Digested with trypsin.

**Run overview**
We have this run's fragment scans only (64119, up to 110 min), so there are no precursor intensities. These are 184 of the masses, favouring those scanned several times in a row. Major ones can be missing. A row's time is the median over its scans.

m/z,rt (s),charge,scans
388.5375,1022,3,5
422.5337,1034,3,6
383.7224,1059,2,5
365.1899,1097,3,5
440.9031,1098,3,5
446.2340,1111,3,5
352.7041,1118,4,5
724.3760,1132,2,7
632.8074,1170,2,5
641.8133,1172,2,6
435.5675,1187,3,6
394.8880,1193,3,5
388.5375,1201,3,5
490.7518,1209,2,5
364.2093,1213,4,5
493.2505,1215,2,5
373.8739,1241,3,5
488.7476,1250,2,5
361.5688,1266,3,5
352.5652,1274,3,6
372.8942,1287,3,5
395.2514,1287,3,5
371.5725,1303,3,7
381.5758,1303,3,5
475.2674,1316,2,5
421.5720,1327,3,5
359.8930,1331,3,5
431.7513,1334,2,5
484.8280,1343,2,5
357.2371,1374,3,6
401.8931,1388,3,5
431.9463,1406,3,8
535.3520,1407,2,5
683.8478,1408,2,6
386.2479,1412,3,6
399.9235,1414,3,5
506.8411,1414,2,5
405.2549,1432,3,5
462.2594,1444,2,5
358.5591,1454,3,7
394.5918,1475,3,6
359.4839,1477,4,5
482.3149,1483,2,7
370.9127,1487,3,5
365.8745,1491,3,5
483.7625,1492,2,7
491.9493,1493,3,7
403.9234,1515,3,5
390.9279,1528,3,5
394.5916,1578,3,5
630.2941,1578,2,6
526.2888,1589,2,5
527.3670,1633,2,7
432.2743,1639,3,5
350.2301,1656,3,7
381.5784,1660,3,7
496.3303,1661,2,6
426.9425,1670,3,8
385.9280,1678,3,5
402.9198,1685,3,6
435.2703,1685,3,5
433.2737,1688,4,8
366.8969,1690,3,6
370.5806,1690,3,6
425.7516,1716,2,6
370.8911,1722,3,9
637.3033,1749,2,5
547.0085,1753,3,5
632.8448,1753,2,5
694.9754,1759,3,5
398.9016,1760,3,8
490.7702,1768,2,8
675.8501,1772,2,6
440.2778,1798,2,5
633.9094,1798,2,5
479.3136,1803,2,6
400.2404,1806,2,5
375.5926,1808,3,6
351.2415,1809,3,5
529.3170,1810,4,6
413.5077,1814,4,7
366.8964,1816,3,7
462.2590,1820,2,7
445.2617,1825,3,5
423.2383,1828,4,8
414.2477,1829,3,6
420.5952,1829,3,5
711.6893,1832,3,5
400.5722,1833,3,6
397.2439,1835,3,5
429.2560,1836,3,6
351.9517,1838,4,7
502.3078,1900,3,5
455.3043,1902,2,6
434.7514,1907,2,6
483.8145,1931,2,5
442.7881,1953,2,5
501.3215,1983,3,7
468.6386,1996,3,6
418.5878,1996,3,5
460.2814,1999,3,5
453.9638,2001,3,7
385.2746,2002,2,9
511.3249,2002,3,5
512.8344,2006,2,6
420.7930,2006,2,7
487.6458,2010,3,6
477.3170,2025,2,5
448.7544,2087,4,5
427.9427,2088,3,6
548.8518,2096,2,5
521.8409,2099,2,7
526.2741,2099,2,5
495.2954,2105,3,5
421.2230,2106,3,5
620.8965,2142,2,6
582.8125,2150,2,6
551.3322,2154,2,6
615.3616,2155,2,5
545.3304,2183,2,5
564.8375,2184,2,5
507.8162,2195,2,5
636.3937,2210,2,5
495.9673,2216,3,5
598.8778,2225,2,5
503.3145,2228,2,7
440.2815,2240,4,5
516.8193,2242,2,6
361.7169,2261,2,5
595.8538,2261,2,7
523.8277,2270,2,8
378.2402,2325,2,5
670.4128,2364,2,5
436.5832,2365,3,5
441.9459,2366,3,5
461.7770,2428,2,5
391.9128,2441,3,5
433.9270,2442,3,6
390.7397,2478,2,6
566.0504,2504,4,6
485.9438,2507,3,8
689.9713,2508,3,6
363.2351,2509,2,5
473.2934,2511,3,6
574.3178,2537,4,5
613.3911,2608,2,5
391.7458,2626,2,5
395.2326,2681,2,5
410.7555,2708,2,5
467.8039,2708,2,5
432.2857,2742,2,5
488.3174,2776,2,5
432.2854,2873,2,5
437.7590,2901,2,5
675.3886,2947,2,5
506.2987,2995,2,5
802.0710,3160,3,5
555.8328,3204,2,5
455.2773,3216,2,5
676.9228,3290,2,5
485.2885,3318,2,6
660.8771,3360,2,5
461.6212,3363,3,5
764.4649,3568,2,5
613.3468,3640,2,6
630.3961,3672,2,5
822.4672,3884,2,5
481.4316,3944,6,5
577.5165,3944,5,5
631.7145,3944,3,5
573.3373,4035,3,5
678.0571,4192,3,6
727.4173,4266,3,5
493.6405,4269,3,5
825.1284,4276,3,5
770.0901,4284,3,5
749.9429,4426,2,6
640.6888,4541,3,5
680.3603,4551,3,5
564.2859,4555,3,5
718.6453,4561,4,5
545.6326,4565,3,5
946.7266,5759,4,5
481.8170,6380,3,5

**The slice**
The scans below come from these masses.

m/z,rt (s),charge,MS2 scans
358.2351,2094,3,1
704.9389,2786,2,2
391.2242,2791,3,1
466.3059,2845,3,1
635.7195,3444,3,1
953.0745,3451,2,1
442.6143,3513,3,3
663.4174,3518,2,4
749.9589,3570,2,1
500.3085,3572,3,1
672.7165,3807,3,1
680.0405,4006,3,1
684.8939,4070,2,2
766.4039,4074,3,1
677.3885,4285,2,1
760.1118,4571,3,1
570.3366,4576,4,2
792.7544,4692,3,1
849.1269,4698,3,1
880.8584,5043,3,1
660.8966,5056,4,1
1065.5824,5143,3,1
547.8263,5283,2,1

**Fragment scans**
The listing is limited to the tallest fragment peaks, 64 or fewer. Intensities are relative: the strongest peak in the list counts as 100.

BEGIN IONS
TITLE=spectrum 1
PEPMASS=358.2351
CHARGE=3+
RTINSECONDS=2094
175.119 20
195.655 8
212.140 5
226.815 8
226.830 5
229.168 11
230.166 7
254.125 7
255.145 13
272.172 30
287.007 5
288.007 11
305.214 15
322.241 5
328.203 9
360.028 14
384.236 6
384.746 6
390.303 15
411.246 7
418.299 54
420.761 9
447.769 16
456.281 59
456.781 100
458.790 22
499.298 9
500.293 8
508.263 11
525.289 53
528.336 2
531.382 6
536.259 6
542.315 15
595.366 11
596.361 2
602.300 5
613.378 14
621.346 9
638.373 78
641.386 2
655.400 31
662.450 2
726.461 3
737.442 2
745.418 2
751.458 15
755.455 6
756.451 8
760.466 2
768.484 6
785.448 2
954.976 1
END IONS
Shortlist:
1. [TMTpro]-LGARVPR, very low, 30%
Ion assignments: {"175.12": "y1", "255.15": "y2-NH3", "272.17": "y2", "305.21": "intact tag", "328.20": "y6^2", "384.24": "int(GARV)", "390.30": "a1", "418.30": "b1", "638.37": "y6-NH3", "655.40": "y6"}

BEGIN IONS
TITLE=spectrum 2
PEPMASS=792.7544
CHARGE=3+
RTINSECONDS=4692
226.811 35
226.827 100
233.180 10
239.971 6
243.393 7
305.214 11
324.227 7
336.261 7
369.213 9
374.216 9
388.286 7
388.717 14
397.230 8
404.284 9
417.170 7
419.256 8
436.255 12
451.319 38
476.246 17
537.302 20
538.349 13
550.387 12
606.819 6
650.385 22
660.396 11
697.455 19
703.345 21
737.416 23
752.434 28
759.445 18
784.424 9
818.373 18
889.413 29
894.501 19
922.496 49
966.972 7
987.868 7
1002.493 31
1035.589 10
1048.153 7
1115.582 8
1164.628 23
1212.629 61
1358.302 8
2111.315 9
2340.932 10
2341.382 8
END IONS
Shortlist:
1. [TMTpro]-MTLSGQLEPILADNNTAAGR, very high, 99%
Ion assignments: {"305.21": "intact tag", "324.23": "int(PIL)", "374.22": "y4", "436.26": "b1", "537.30": "b2", "606.82": "y12^2", "650.39": "b3", "703.35": "y7", "737.42": "b4", "818.37": "y8", "889.41": "y9", "894.50": "a6", "922.50": "b6", "1002.49": "y10", "1035.59": "b7", "1115.58": "y11", "1164.63": "b8", "1212.63": "y12"}

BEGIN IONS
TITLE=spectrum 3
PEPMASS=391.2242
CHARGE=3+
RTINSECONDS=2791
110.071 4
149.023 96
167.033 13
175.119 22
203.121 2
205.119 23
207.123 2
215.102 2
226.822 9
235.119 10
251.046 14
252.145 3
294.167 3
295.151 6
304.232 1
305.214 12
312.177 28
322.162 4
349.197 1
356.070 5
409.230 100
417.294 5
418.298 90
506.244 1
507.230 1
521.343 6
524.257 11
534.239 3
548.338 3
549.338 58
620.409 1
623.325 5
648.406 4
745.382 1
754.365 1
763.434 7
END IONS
Shortlist:
1. [TMTpro]-LMVDPHR, very high, 99%
Ion assignments: {"110.07": "imm H", "175.12": "y1", "205.12": "y3^2", "207.12": "int(PH-CO)", "215.10": "int(VD)", "235.12": "int(PH)", "294.17": "y2-H2O", "295.15": "y2-NH3", "305.21": "intact tag", "312.18": "y2", "409.23": "y3", "418.30": "b1", "506.24": "y4-H2O", "507.23": "y4-NH3", "521.34": "a2", "524.26": "y4", "549.34": "b2", "620.41": "a3", "623.33": "y5", "648.41": "b3", "754.37": "y6", "763.43": "b4"}

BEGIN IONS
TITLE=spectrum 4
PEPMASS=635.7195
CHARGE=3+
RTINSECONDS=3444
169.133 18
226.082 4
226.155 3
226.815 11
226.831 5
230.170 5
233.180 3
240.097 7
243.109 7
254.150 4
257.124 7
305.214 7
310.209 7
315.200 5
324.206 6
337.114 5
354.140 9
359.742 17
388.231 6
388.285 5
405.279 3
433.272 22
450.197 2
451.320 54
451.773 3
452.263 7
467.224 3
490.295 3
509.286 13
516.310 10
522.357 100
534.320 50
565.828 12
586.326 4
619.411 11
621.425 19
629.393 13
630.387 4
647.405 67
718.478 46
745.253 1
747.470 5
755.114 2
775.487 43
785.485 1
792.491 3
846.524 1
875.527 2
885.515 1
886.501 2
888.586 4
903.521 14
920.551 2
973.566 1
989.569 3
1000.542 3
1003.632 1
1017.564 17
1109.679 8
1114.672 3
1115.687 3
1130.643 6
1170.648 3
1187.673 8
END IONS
Shortlist:
1. [TMTpro]-QTIQQNLGPVAK[TMTpro], very high, 99%
Ion assignments: {"243.11": "int(QN)", "254.15": "int(GPV)", "257.12": "int(QQ)", "305.21": "intact tag", "359.74": "y4^2", "405.28": "a1", "433.27": "b1", "451.32": "y1", "516.31": "b2-H2O", "522.36": "y2", "534.32": "b2", "619.41": "a3", "621.43": "y3", "629.39": "b3-H2O", "647.41": "b3", "718.48": "y4", "875.53": "a5", "885.52": "b5-H2O", "886.50": "b5-NH3", "888.59": "y6", "903.52": "b5", "989.57": "a6", "1000.54": "b6-NH3", "1017.56": "b6", "1130.64": "b7", "1170.65": "b8-NH3", "1187.67": "b8"}

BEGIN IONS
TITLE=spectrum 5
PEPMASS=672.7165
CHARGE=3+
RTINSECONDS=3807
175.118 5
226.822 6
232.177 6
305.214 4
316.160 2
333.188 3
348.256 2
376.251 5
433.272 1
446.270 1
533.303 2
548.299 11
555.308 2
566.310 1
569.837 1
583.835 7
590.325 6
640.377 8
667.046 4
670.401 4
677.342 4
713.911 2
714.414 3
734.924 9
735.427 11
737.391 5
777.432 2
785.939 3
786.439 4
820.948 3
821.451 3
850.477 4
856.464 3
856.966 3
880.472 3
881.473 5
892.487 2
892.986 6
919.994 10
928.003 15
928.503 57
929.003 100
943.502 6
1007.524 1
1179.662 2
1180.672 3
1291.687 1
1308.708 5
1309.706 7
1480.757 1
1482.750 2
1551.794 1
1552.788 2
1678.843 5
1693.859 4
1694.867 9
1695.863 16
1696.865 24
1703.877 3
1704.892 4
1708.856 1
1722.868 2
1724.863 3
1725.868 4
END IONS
Shortlist:
1. [TMTpro]-AGDEGK[TMTpro]LFGSIGTR, very high, 99%
Ion assignments: {"175.12": "y1", "305.21": "intact tag", "316.16": "y3-NH3", "333.19": "y3", "348.26": "a1", "376.25": "b1", "433.27": "b2", "446.27": "y4", "533.30": "y5", "548.30": "b3", "583.84": "b6^2", "590.33": "y6", "640.38": "b7^2", "667.05": "prec-NH3^3", "670.40": "y10^2", "677.34": "b4", "713.91": "b8^2", "714.41": "b8^2+i", "734.92": "y11^2", "735.43": "y11^2+i", "737.39": "y7", "777.43": "b10-NH3^2", "785.94": "b10^2", "786.44": "b10^2+i", "820.95": "y13^2", "821.45": "y13^2+i", "850.48": "y8"}

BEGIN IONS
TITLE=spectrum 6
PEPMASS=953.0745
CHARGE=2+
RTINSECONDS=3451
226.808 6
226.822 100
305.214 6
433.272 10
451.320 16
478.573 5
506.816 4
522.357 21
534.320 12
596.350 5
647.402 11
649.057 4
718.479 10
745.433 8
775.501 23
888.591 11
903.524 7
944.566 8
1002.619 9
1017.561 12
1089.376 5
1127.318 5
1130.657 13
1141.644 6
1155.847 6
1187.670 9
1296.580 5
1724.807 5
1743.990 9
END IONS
The same neutral mass as scan 4, in a different charge state and at about the same time. The peaks in common include scan 4's b5, b6, b7, b8, y1, y2, y4 and y6.
Shortlist:
1. [TMTpro]-QTIQQNLGPVAK[TMTpro], very high, 99%
Ion assignments: {"305.21": "intact tag", "433.27": "b1", "451.32": "y1", "522.36": "y2", "534.32": "b2", "647.40": "b3", "718.48": "y4", "775.50": "y5", "888.59": "y6", "903.52": "b5", "944.57": "prec-NH3^2", "1002.62": "y7", "1017.56": "b6", "1130.66": "b7", "1187.67": "b8"}

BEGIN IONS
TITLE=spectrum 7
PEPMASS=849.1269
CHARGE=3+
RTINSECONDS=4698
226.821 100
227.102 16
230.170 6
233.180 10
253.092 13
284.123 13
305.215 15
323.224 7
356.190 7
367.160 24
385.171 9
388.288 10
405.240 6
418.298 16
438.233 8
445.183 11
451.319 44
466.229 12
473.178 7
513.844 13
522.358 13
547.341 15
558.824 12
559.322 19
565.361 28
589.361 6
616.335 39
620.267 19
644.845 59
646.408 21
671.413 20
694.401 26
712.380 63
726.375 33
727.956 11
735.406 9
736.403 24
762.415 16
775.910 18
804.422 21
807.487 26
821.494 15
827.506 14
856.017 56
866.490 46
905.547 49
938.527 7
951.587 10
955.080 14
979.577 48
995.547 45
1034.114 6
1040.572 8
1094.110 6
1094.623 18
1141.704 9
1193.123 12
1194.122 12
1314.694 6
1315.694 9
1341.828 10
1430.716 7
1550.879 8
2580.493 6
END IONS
Shortlist:
1. [TMTpro]-LEVYGIHN[Deamidated]GYVGMIENK[TMTpro], very high, 98%
Ion assignments: {"253.09": "int(HN[Deamidated])", "305.22": "intact tag", "418.30": "b1", "451.32": "y1", "473.18": "int(HN[Deamidated]GY)", "547.34": "b2", "558.82": "b7^2", "565.36": "y2", "616.34": "b8^2", "644.85": "b9^2", "646.41": "b3", "694.40": "y3", "726.38": "b10^2", "775.91": "b11^2", "804.42": "b12^2", "807.49": "y4", "866.49": "b5", "938.53": "y5", "951.59": "a6", "979.58": "b6", "995.55": "y6", "1094.62": "y7", "1314.69": "y9", "1315.69": "y9+i"}

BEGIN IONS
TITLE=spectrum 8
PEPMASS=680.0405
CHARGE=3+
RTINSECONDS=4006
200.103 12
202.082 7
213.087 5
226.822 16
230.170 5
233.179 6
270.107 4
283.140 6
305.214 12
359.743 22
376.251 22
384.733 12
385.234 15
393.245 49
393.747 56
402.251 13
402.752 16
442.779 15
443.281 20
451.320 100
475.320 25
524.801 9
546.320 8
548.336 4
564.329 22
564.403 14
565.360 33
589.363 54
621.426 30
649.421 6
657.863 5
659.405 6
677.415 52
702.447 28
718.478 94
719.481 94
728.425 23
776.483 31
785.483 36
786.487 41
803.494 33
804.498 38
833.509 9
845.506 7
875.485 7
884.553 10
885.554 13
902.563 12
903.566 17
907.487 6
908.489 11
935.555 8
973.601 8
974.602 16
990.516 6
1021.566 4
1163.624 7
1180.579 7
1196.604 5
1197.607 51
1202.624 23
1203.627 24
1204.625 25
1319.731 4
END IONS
Shortlist:
1. [TMTpro]-SATLVSNADFYNK[TMTpro], very high, 99%
Ion assignments: {"305.21": "intact tag", "451.32": "y1", "546.32": "b3-H2O", "548.34": "y2-NH3", "564.33": "b3", "565.36": "y2", "649.42": "a4", "659.41": "b4-H2O", "677.42": "b4", "728.43": "y3", "776.48": "b5", "845.51": "b6-H2O", "875.49": "y4", "990.52": "y5", "1163.62": "b9"}
Likely also present: [TMTpro]-AVNLTVAQTDPGIK[TMTpro]/3 at m/z 679.07, with b2 475.32, y2 564.40, b3 589.36, y3 621.43, b4 702.45, y4 718.48, b5 803.49, y5 833.51, b6 902.56, b7 973.60

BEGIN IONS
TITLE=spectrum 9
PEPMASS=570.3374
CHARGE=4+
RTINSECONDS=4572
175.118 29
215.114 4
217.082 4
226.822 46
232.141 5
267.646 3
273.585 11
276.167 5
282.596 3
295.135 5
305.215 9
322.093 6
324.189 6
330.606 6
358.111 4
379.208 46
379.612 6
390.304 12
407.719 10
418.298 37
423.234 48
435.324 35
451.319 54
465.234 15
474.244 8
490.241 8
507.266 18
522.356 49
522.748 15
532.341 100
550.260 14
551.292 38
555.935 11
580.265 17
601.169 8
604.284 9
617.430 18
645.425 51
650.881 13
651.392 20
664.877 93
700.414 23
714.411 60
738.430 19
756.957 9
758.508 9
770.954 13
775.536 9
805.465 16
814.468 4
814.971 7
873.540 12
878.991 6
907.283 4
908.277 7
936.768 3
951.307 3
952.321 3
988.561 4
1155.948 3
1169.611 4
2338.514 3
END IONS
Shortlist:
1. [TMTpro]-GDLVSRPIGEVLSEAK[TMTpro], high, 90%
Ion assignments: {"305.22": "intact tag", "451.32": "y1", "522.36": "y2", "651.39": "y3", "664.88": "b10^2", "714.41": "b11^2", "738.43": "y4", "770.95": "b12^2", "805.47": "b13-H2O^2", "814.47": "b13^2", "814.97": "b13^2+i", "878.99": "b14^2"}

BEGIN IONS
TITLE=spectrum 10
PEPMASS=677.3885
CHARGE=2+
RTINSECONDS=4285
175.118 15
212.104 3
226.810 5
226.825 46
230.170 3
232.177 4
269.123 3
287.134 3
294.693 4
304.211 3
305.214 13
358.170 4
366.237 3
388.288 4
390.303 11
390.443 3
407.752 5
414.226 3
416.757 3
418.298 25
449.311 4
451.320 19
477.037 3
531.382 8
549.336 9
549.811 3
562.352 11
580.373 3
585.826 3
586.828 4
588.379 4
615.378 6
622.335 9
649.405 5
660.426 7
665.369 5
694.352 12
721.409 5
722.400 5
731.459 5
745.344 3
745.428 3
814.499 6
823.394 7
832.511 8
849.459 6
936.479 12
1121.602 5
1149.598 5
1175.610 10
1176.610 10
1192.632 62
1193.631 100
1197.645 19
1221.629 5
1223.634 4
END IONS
Shortlist:
1. [TMTpro]-LIEATFAER, very high, 99%
Ion assignments: {"175.12": "y1", "287.13": "y2-NH3", "305.21": "intact tag", "358.17": "y3-NH3", "390.30": "a1", "418.30": "b1", "531.38": "b2", "660.43": "b3", "694.35": "y6", "731.46": "b4", "814.50": "b5-H2O", "823.39": "y7", "832.51": "b5", "936.48": "y8"}

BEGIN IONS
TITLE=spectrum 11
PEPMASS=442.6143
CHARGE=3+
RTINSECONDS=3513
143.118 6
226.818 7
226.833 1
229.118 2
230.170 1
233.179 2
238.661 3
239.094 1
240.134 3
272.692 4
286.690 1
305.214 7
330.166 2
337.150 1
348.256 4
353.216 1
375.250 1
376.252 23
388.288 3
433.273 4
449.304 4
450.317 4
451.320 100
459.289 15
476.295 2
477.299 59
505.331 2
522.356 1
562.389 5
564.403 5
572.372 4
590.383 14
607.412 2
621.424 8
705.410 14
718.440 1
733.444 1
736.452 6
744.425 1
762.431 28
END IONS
Shortlist:
1. [TMTpro]-ATIDGLK[TMTpro], very high, 99%
Ion assignments: {"229.12": "int(ID)", "305.21": "intact tag", "330.17": "int(TID)", "348.26": "a1", "376.25": "b1", "449.30": "a2", "451.32": "y1", "459.29": "b2-H2O", "477.30": "b2", "562.39": "a3", "564.40": "y2", "572.37": "b3-H2O", "590.38": "b3", "621.42": "y3", "705.41": "b4", "718.44": "y4-H2O", "736.45": "y4", "744.43": "b5-H2O", "762.43": "b5"}

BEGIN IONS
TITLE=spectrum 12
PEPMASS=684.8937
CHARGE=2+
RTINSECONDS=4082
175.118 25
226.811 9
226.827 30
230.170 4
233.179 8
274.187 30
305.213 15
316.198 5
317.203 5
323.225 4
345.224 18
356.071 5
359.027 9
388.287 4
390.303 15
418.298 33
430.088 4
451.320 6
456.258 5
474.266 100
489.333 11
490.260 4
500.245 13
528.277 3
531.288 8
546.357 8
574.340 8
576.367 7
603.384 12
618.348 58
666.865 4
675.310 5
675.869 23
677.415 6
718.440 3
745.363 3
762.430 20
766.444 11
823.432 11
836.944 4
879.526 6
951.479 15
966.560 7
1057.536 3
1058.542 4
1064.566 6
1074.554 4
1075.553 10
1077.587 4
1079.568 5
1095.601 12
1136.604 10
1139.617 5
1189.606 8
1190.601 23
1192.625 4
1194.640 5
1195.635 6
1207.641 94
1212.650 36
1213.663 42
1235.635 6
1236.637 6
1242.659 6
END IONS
Shortlist:
1. [TMTpro]-IQGYLSEVR, very high, 99%
Ion assignments: {"175.12": "y1", "274.19": "y2", "305.21": "intact tag", "390.30": "a1", "418.30": "b1", "490.26": "y4", "546.36": "b2", "603.38": "b3", "766.44": "b4", "823.43": "y7", "879.53": "b5", "951.48": "y8", "966.56": "b6", "1077.59": "b7-H2O", "1095.60": "b7"}

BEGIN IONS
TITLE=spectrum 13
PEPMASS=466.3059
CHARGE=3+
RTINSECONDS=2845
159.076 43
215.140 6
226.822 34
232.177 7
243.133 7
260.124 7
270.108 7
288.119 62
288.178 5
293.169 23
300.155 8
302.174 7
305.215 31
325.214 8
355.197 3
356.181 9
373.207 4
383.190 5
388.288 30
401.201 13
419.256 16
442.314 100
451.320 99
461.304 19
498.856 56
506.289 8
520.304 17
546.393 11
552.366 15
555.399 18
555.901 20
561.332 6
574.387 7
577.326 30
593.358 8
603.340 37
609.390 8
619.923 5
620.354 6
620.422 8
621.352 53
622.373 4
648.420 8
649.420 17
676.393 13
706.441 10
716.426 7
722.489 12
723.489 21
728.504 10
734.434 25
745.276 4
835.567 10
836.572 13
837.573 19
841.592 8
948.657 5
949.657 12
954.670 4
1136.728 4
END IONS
Shortlist:
1. TGELLK[TMTpro]K[TMTpro], low, 50%
2. TGEILK[TMTpro]K[TMTpro], low, 50%
The sequence fits with Ile and with Leu.
Ion assignments, taking the likeliest candidate: {"159.08": "b2", "260.12": "a3", "270.11": "b3-H2O", "288.12": "b3", "300.16": "int(GEL)", "305.22": "intact tag", "373.21": "a4", "383.19": "b4-H2O", "401.20": "b4", "442.31": "y2^2", "451.32": "y1", "498.86": "y3^2", "555.40": "y4^2", "555.90": "y4^2+i", "619.92": "y5^2"}

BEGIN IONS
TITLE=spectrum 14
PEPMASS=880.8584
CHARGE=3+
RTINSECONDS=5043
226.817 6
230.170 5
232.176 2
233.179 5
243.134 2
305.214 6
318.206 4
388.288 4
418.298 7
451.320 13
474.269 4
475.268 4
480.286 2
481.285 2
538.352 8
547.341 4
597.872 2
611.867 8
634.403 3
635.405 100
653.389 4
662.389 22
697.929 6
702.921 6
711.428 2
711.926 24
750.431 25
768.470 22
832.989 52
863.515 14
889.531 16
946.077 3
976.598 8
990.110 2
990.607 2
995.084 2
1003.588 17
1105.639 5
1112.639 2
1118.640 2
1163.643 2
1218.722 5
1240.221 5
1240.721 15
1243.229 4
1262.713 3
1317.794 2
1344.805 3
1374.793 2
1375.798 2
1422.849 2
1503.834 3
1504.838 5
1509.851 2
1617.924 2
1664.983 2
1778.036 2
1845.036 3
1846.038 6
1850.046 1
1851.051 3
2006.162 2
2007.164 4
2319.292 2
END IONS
Shortlist:
1. [TMTpro]-LEDK[TMTpro]QTVLEIIDPSK[TMTpro], very high, 99%
Ion assignments: {"243.13": "int(LE)", "305.21": "intact tag", "318.21": "y3^2", "418.30": "b1", "451.32": "y1", "480.29": "y6-NH3^2", "538.35": "y2", "547.34": "b2", "611.87": "b5^2", "635.41": "y3", "653.39": "b6-H2O^2", "662.39": "b6^2", "702.92": "b7-H2O^2", "711.93": "b7^2", "750.43": "y4", "768.47": "b8^2", "832.99": "b9^2", "863.52": "y5", "889.53": "b10^2", "946.08": "b11^2", "976.60": "y6", "990.11": "y12^2", "990.61": "y12^2+i", "1003.59": "b12^2", "1105.64": "y7", "1218.72": "y8", "1317.79": "y9", "1422.85": "b7", "1664.98": "b9", "2006.16": "b12", "2007.16": "b12+i"}

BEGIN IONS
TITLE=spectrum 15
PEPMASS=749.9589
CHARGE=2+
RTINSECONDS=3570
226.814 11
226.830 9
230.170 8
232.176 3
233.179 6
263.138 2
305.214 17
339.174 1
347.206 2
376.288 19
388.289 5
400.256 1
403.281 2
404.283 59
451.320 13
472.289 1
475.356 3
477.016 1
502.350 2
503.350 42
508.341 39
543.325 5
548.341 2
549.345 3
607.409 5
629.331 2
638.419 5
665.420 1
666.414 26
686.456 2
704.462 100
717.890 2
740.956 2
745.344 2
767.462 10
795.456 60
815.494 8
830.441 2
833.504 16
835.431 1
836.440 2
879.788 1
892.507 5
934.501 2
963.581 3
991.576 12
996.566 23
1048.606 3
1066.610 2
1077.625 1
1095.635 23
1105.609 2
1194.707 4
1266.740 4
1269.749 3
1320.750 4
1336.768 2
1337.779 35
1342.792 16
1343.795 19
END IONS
Shortlist:
1. [TMTpro]-VVYEPVGK[TMTpro], very high, 99%
Ion assignments: {"263.14": "int(VY)", "305.21": "intact tag", "376.29": "a1", "404.28": "b1", "451.32": "y1", "475.36": "a2", "503.35": "b2", "508.34": "y2", "607.41": "y3", "638.42": "a3", "666.41": "b3", "686.46": "y4-H2O", "704.46": "y4", "740.96": "prec-H2O^2", "767.46": "a4", "795.46": "b4", "815.49": "y5-H2O", "833.50": "y5", "892.51": "b5", "963.58": "a6", "991.58": "b6", "996.57": "y6", "1048.61": "b7", "1077.63": "y7-H2O", "1095.64": "y7"}

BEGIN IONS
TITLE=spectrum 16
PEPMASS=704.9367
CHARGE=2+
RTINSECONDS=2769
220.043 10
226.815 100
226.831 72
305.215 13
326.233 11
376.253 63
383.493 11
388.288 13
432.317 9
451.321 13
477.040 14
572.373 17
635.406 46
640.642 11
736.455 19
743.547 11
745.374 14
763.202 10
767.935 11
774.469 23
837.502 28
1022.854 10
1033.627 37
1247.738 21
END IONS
Shortlist:
1. [TMTpro]-APVTTPSK[TMTpro], very high, 98%
Ion assignments: {"305.22": "intact tag", "376.25": "b1", "451.32": "y1", "572.37": "b3", "635.41": "y3", "736.46": "y4", "774.47": "b5", "837.50": "y5", "1033.63": "y7"}

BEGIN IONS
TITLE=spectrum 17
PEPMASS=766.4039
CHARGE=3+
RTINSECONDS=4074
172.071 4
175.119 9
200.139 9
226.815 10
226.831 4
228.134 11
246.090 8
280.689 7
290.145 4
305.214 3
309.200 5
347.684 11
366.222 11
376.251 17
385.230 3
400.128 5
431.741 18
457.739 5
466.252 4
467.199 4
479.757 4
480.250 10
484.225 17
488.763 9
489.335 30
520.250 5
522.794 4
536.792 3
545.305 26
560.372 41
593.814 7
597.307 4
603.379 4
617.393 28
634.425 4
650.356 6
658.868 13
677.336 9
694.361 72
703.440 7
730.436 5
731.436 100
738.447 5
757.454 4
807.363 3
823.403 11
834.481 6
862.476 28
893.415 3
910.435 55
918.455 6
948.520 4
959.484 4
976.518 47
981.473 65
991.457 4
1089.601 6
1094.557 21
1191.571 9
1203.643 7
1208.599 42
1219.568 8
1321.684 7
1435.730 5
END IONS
Shortlist:
1. [TMTpro]-ALAGNMNINLASEPIGHDR, very high, 99%
Ion assignments: {"172.07": "int(GN)", "175.12": "y1", "200.14": "int(NI-CO)", "228.13": "int(NI)", "246.09": "int(NM)", "290.15": "y2", "305.21": "intact tag", "347.68": "y6^2", "376.25": "b1", "467.20": "y4-NH3", "484.23": "y4", "489.34": "b2", "520.25": "int(PIGHD)", "560.37": "b3", "597.31": "y5", "617.39": "b4", "677.34": "y6-NH3", "694.36": "y6", "703.44": "a5", "731.44": "b5", "823.40": "y7", "834.48": "a6", "862.48": "b6", "893.42": "y8-NH3", "910.44": "y8", "948.52": "a7", "959.48": "b7-NH3", "976.52": "b7", "981.47": "y9", "1089.60": "b8", "1094.56": "y10", "1191.57": "y11-NH3", "1203.64": "b9", "1208.60": "y11", "1321.68": "y12", "1435.73": "y13"}

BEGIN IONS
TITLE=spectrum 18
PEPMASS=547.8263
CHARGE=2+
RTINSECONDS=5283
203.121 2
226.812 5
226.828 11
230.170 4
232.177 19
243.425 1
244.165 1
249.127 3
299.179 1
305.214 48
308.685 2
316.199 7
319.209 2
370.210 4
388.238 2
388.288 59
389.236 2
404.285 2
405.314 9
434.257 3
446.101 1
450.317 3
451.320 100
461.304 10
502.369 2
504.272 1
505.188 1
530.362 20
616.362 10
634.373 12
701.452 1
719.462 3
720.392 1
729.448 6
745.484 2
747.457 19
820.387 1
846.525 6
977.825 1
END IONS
Shortlist:
1. [TMTpro]-ELSLVMV, low, 60%
Ion assignments: {"249.13": "y2", "305.21": "intact tag", "434.26": "b1", "616.36": "b3-H2O", "634.37": "b3", "719.46": "a4", "729.45": "b4-H2O", "747.46": "b4", "846.53": "b5"}

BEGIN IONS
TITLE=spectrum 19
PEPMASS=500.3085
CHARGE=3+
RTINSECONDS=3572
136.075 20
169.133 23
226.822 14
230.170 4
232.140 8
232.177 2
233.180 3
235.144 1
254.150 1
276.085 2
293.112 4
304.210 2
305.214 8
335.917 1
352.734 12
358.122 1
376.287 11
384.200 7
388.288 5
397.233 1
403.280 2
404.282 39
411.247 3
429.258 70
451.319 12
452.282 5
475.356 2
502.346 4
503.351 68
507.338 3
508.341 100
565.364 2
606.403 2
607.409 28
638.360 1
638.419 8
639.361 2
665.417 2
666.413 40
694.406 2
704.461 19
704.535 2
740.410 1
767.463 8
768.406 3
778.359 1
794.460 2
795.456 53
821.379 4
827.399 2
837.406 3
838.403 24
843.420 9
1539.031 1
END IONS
Same neutral mass as scan 15, at another charge and at about the same time. Shared peaks include scan 15's b1, b2, b3, b4, y1, y2, y3 and y4.
Shortlist:
1. [TMTpro]-VVYEPVGK[TMTpro], very high, 99%
Ion assignments: {"136.08": "imm Y", "254.15": "int(PVG)", "293.11": "int(YE)", "304.21": "y3^2", "305.21": "intact tag", "352.73": "y4^2", "376.29": "a1", "404.28": "b1", "451.32": "y1", "475.36": "a2", "503.35": "b2", "508.34": "y2", "607.41": "y3", "638.42": "a3", "666.41": "b3", "704.46": "y4", "767.46": "a4", "795.46": "b4"}

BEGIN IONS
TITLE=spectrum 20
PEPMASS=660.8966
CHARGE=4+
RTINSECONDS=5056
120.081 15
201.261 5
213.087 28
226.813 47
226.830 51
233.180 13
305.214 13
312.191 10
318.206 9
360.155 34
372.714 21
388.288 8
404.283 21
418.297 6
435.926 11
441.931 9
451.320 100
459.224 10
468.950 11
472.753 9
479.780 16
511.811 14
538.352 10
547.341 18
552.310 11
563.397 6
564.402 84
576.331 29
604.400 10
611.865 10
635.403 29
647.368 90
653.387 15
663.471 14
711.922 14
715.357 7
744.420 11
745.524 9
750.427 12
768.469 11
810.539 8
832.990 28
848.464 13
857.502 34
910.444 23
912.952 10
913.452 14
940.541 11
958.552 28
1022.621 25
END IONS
Same neutral mass as scan 14, in a different charge state and at about the same time. Recurring here: scan 14's b7^2, b8^2, b9^2, y1, y2, y3, y3^2 and y4.
Shortlist:
1. [TMTpro]-LEDK[TMTpro]QTVLEIIDPSK[TMTpro], very high, 99%
Ion assignments: {"305.21": "intact tag", "318.21": "y3^2", "418.30": "b1", "451.32": "y1", "538.35": "y2", "547.34": "b2", "611.87": "b5^2", "635.40": "y3", "653.39": "b6-H2O^2", "711.92": "b7^2", "750.43": "y4", "768.47": "b8^2", "832.99": "b9^2"}
Likely also present: [TMTpro]-VGDAPITPDFVLK[TMTpro]/3 at m/z 660.73, with y2 564.40, b3 576.33, b4 647.37, y3 663.47, b5 744.42, y4 810.54, b6 857.50, b7 958.55, y6 1022.62

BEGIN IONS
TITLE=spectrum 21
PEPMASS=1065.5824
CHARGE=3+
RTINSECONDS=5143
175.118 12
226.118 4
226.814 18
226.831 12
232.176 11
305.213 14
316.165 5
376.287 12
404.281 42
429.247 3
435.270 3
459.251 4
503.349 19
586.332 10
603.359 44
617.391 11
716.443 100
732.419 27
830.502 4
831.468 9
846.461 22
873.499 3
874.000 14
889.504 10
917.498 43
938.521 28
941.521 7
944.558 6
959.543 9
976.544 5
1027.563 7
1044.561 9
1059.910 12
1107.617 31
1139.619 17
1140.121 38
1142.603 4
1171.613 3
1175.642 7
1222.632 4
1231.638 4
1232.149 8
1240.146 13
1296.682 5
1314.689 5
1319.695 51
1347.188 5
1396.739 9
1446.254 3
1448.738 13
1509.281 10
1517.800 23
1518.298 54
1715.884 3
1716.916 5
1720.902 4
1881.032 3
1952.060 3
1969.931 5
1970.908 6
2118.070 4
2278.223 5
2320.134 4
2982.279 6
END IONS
Shortlist:
1. [TMTpro]-VVNDNAPQTAK[TMTpro]EPDYLDIPAFLR, very high, 99%
Ion assignments: {"175.12": "y1", "226.12": "int(PQ)", "305.21": "intact tag", "316.17": "int(PAF)", "376.29": "a1", "404.28": "b1", "429.25": "int(IPAF)", "435.27": "y3", "503.35": "b2", "586.33": "y5-NH3", "603.36": "y5", "617.39": "b3", "716.44": "y6", "732.42": "b4", "830.50": "int(PQTAK[TMTpro])", "831.47": "y7", "846.46": "b5", "874.00": "b11^2", "889.50": "a6", "917.50": "b6", "938.52": "b12^2", "944.56": "y8", "959.54": "int(PQTAK[TMTpro]E)", "976.54": "y14^2", "1044.56": "b14^2", "1059.91": "prec-NH3^3", "1107.62": "y9", "1139.62": "y17^2", "1140.12": "y17^2+i", "1142.60": "b8", "1222.63": "y10", "1231.64": "b17-NH3^2", "1232.15": "y19^2", "1240.15": "b17^2", "1296.68": "b18^2", "1314.69": "b10", "1319.70": "y11", "1448.74": "y12", "1881.03": "y13", "1952.06": "y14", "2278.22": "y17"}

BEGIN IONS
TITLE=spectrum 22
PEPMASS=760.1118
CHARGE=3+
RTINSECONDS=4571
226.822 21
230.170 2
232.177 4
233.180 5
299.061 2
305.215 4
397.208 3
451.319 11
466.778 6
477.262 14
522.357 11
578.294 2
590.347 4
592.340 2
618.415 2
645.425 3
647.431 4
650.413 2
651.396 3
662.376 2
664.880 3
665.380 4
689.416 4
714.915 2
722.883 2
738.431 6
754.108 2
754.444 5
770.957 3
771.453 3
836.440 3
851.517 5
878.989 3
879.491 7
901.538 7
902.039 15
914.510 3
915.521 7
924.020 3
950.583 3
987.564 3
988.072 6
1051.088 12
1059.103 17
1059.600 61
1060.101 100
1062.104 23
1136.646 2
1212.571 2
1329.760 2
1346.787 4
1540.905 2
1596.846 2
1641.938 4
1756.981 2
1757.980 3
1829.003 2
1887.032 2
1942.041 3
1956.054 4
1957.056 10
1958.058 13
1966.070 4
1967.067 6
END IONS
The same neutral mass as scan 9, in a different charge state and at about the same time. Recurring here: scan 9's b10^2, b12^2, b14^2, y1, y2, y3 and y4.
Shortlist:
1. [TMTpro]-GDLVSRPIGEVLSEAK[TMTpro], very high, 99%
Ion assignments: {"305.22": "intact tag", "397.21": "int(PIGE)", "451.32": "y1", "466.78": "b6^2", "477.26": "b2", "522.36": "y2", "590.35": "b3", "651.40": "y3", "664.88": "b10^2", "665.38": "y10-NH3^2", "689.42": "b4", "738.43": "y4", "754.11": "prec-H2O^3", "754.44": "prec-NH3^3", "770.96": "b12^2", "771.45": "b12^2+i", "851.52": "y5", "878.99": "b14^2", "901.54": "y14^2", "914.51": "b15^2", "915.52": "b6-NH3", "950.58": "y6", "1136.65": "y8", "1329.76": "y10-NH3", "1346.79": "y10", "1540.91": "b12", "1756.98": "b14", "1757.98": "b14+i"}

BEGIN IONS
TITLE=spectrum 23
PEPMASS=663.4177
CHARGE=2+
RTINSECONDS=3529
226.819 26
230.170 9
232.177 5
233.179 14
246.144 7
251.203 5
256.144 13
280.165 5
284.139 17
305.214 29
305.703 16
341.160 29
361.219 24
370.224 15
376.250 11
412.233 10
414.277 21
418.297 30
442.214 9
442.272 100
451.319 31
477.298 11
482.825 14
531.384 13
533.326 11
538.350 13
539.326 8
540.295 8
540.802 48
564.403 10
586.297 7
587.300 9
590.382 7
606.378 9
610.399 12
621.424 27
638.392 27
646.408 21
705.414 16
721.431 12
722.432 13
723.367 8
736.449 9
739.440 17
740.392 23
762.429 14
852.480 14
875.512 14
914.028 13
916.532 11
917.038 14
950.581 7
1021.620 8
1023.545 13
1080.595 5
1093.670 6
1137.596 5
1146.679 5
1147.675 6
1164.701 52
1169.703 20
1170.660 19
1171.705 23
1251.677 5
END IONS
Same neutral mass as scan 11, at another charge and at about the same time. Recurring here: scan 11's b2, b3, b4, b5, y1, y2, y3 and y4.
Shortlist:
1. [TMTpro]-ATIDGLK[TMTpro], very high, 99%
Ion assignments: {"305.21": "intact tag", "376.25": "b1", "451.32": "y1", "477.30": "b2", "564.40": "y2", "590.38": "b3", "621.42": "y3", "705.41": "b4", "736.45": "y4", "762.43": "b5", "875.51": "b6", "950.58": "y6"}

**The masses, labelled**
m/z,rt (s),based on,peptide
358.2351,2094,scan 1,[TMTpro]-LGARVPR (only a guess)
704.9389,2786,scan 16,[TMTpro]-APVTTPSK[TMTpro]
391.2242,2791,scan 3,[TMTpro]-LMVDPHR
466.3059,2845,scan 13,TGELLK[TMTpro]K[TMTpro] (I or L uncertain)
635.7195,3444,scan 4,[TMTpro]-QTIQQNLGPVAK[TMTpro]
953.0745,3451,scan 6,[TMTpro]-QTIQQNLGPVAK[TMTpro]
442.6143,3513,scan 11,[TMTpro]-ATIDGLK[TMTpro]
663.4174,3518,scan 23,[TMTpro]-ATIDGLK[TMTpro]
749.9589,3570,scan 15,[TMTpro]-VVYEPVGK[TMTpro]
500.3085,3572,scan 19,[TMTpro]-VVYEPVGK[TMTpro]
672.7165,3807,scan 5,[TMTpro]-AGDEGK[TMTpro]LFGSIGTR
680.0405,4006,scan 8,[TMTpro]-SATLVSNADFYNK[TMTpro]
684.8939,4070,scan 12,[TMTpro]-IQGYLSEVR
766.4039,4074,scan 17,[TMTpro]-ALAGNMNINLASEPIGHDR
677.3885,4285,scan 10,[TMTpro]-LIEATFAER
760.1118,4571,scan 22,[TMTpro]-GDLVSRPIGEVLSEAK[TMTpro]
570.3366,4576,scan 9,[TMTpro]-GDLVSRPIGEVLSEAK[TMTpro]
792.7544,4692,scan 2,[TMTpro]-MTLSGQLEPILADNNTAAGR
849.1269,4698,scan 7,[TMTpro]-LEVYGIHN[Deamidated]GYVGMIENK[TMTpro]
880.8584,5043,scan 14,[TMTpro]-LEDK[TMTpro]QTVLEIIDPSK[TMTpro]
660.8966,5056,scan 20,[TMTpro]-LEDK[TMTpro]QTVLEIIDPSK[TMTpro]
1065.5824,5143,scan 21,[TMTpro]-VVNDNAPQTAK[TMTpro]EPDYLDIPAFLR
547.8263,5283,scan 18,[TMTpro]-ELSLVMV (uncertain)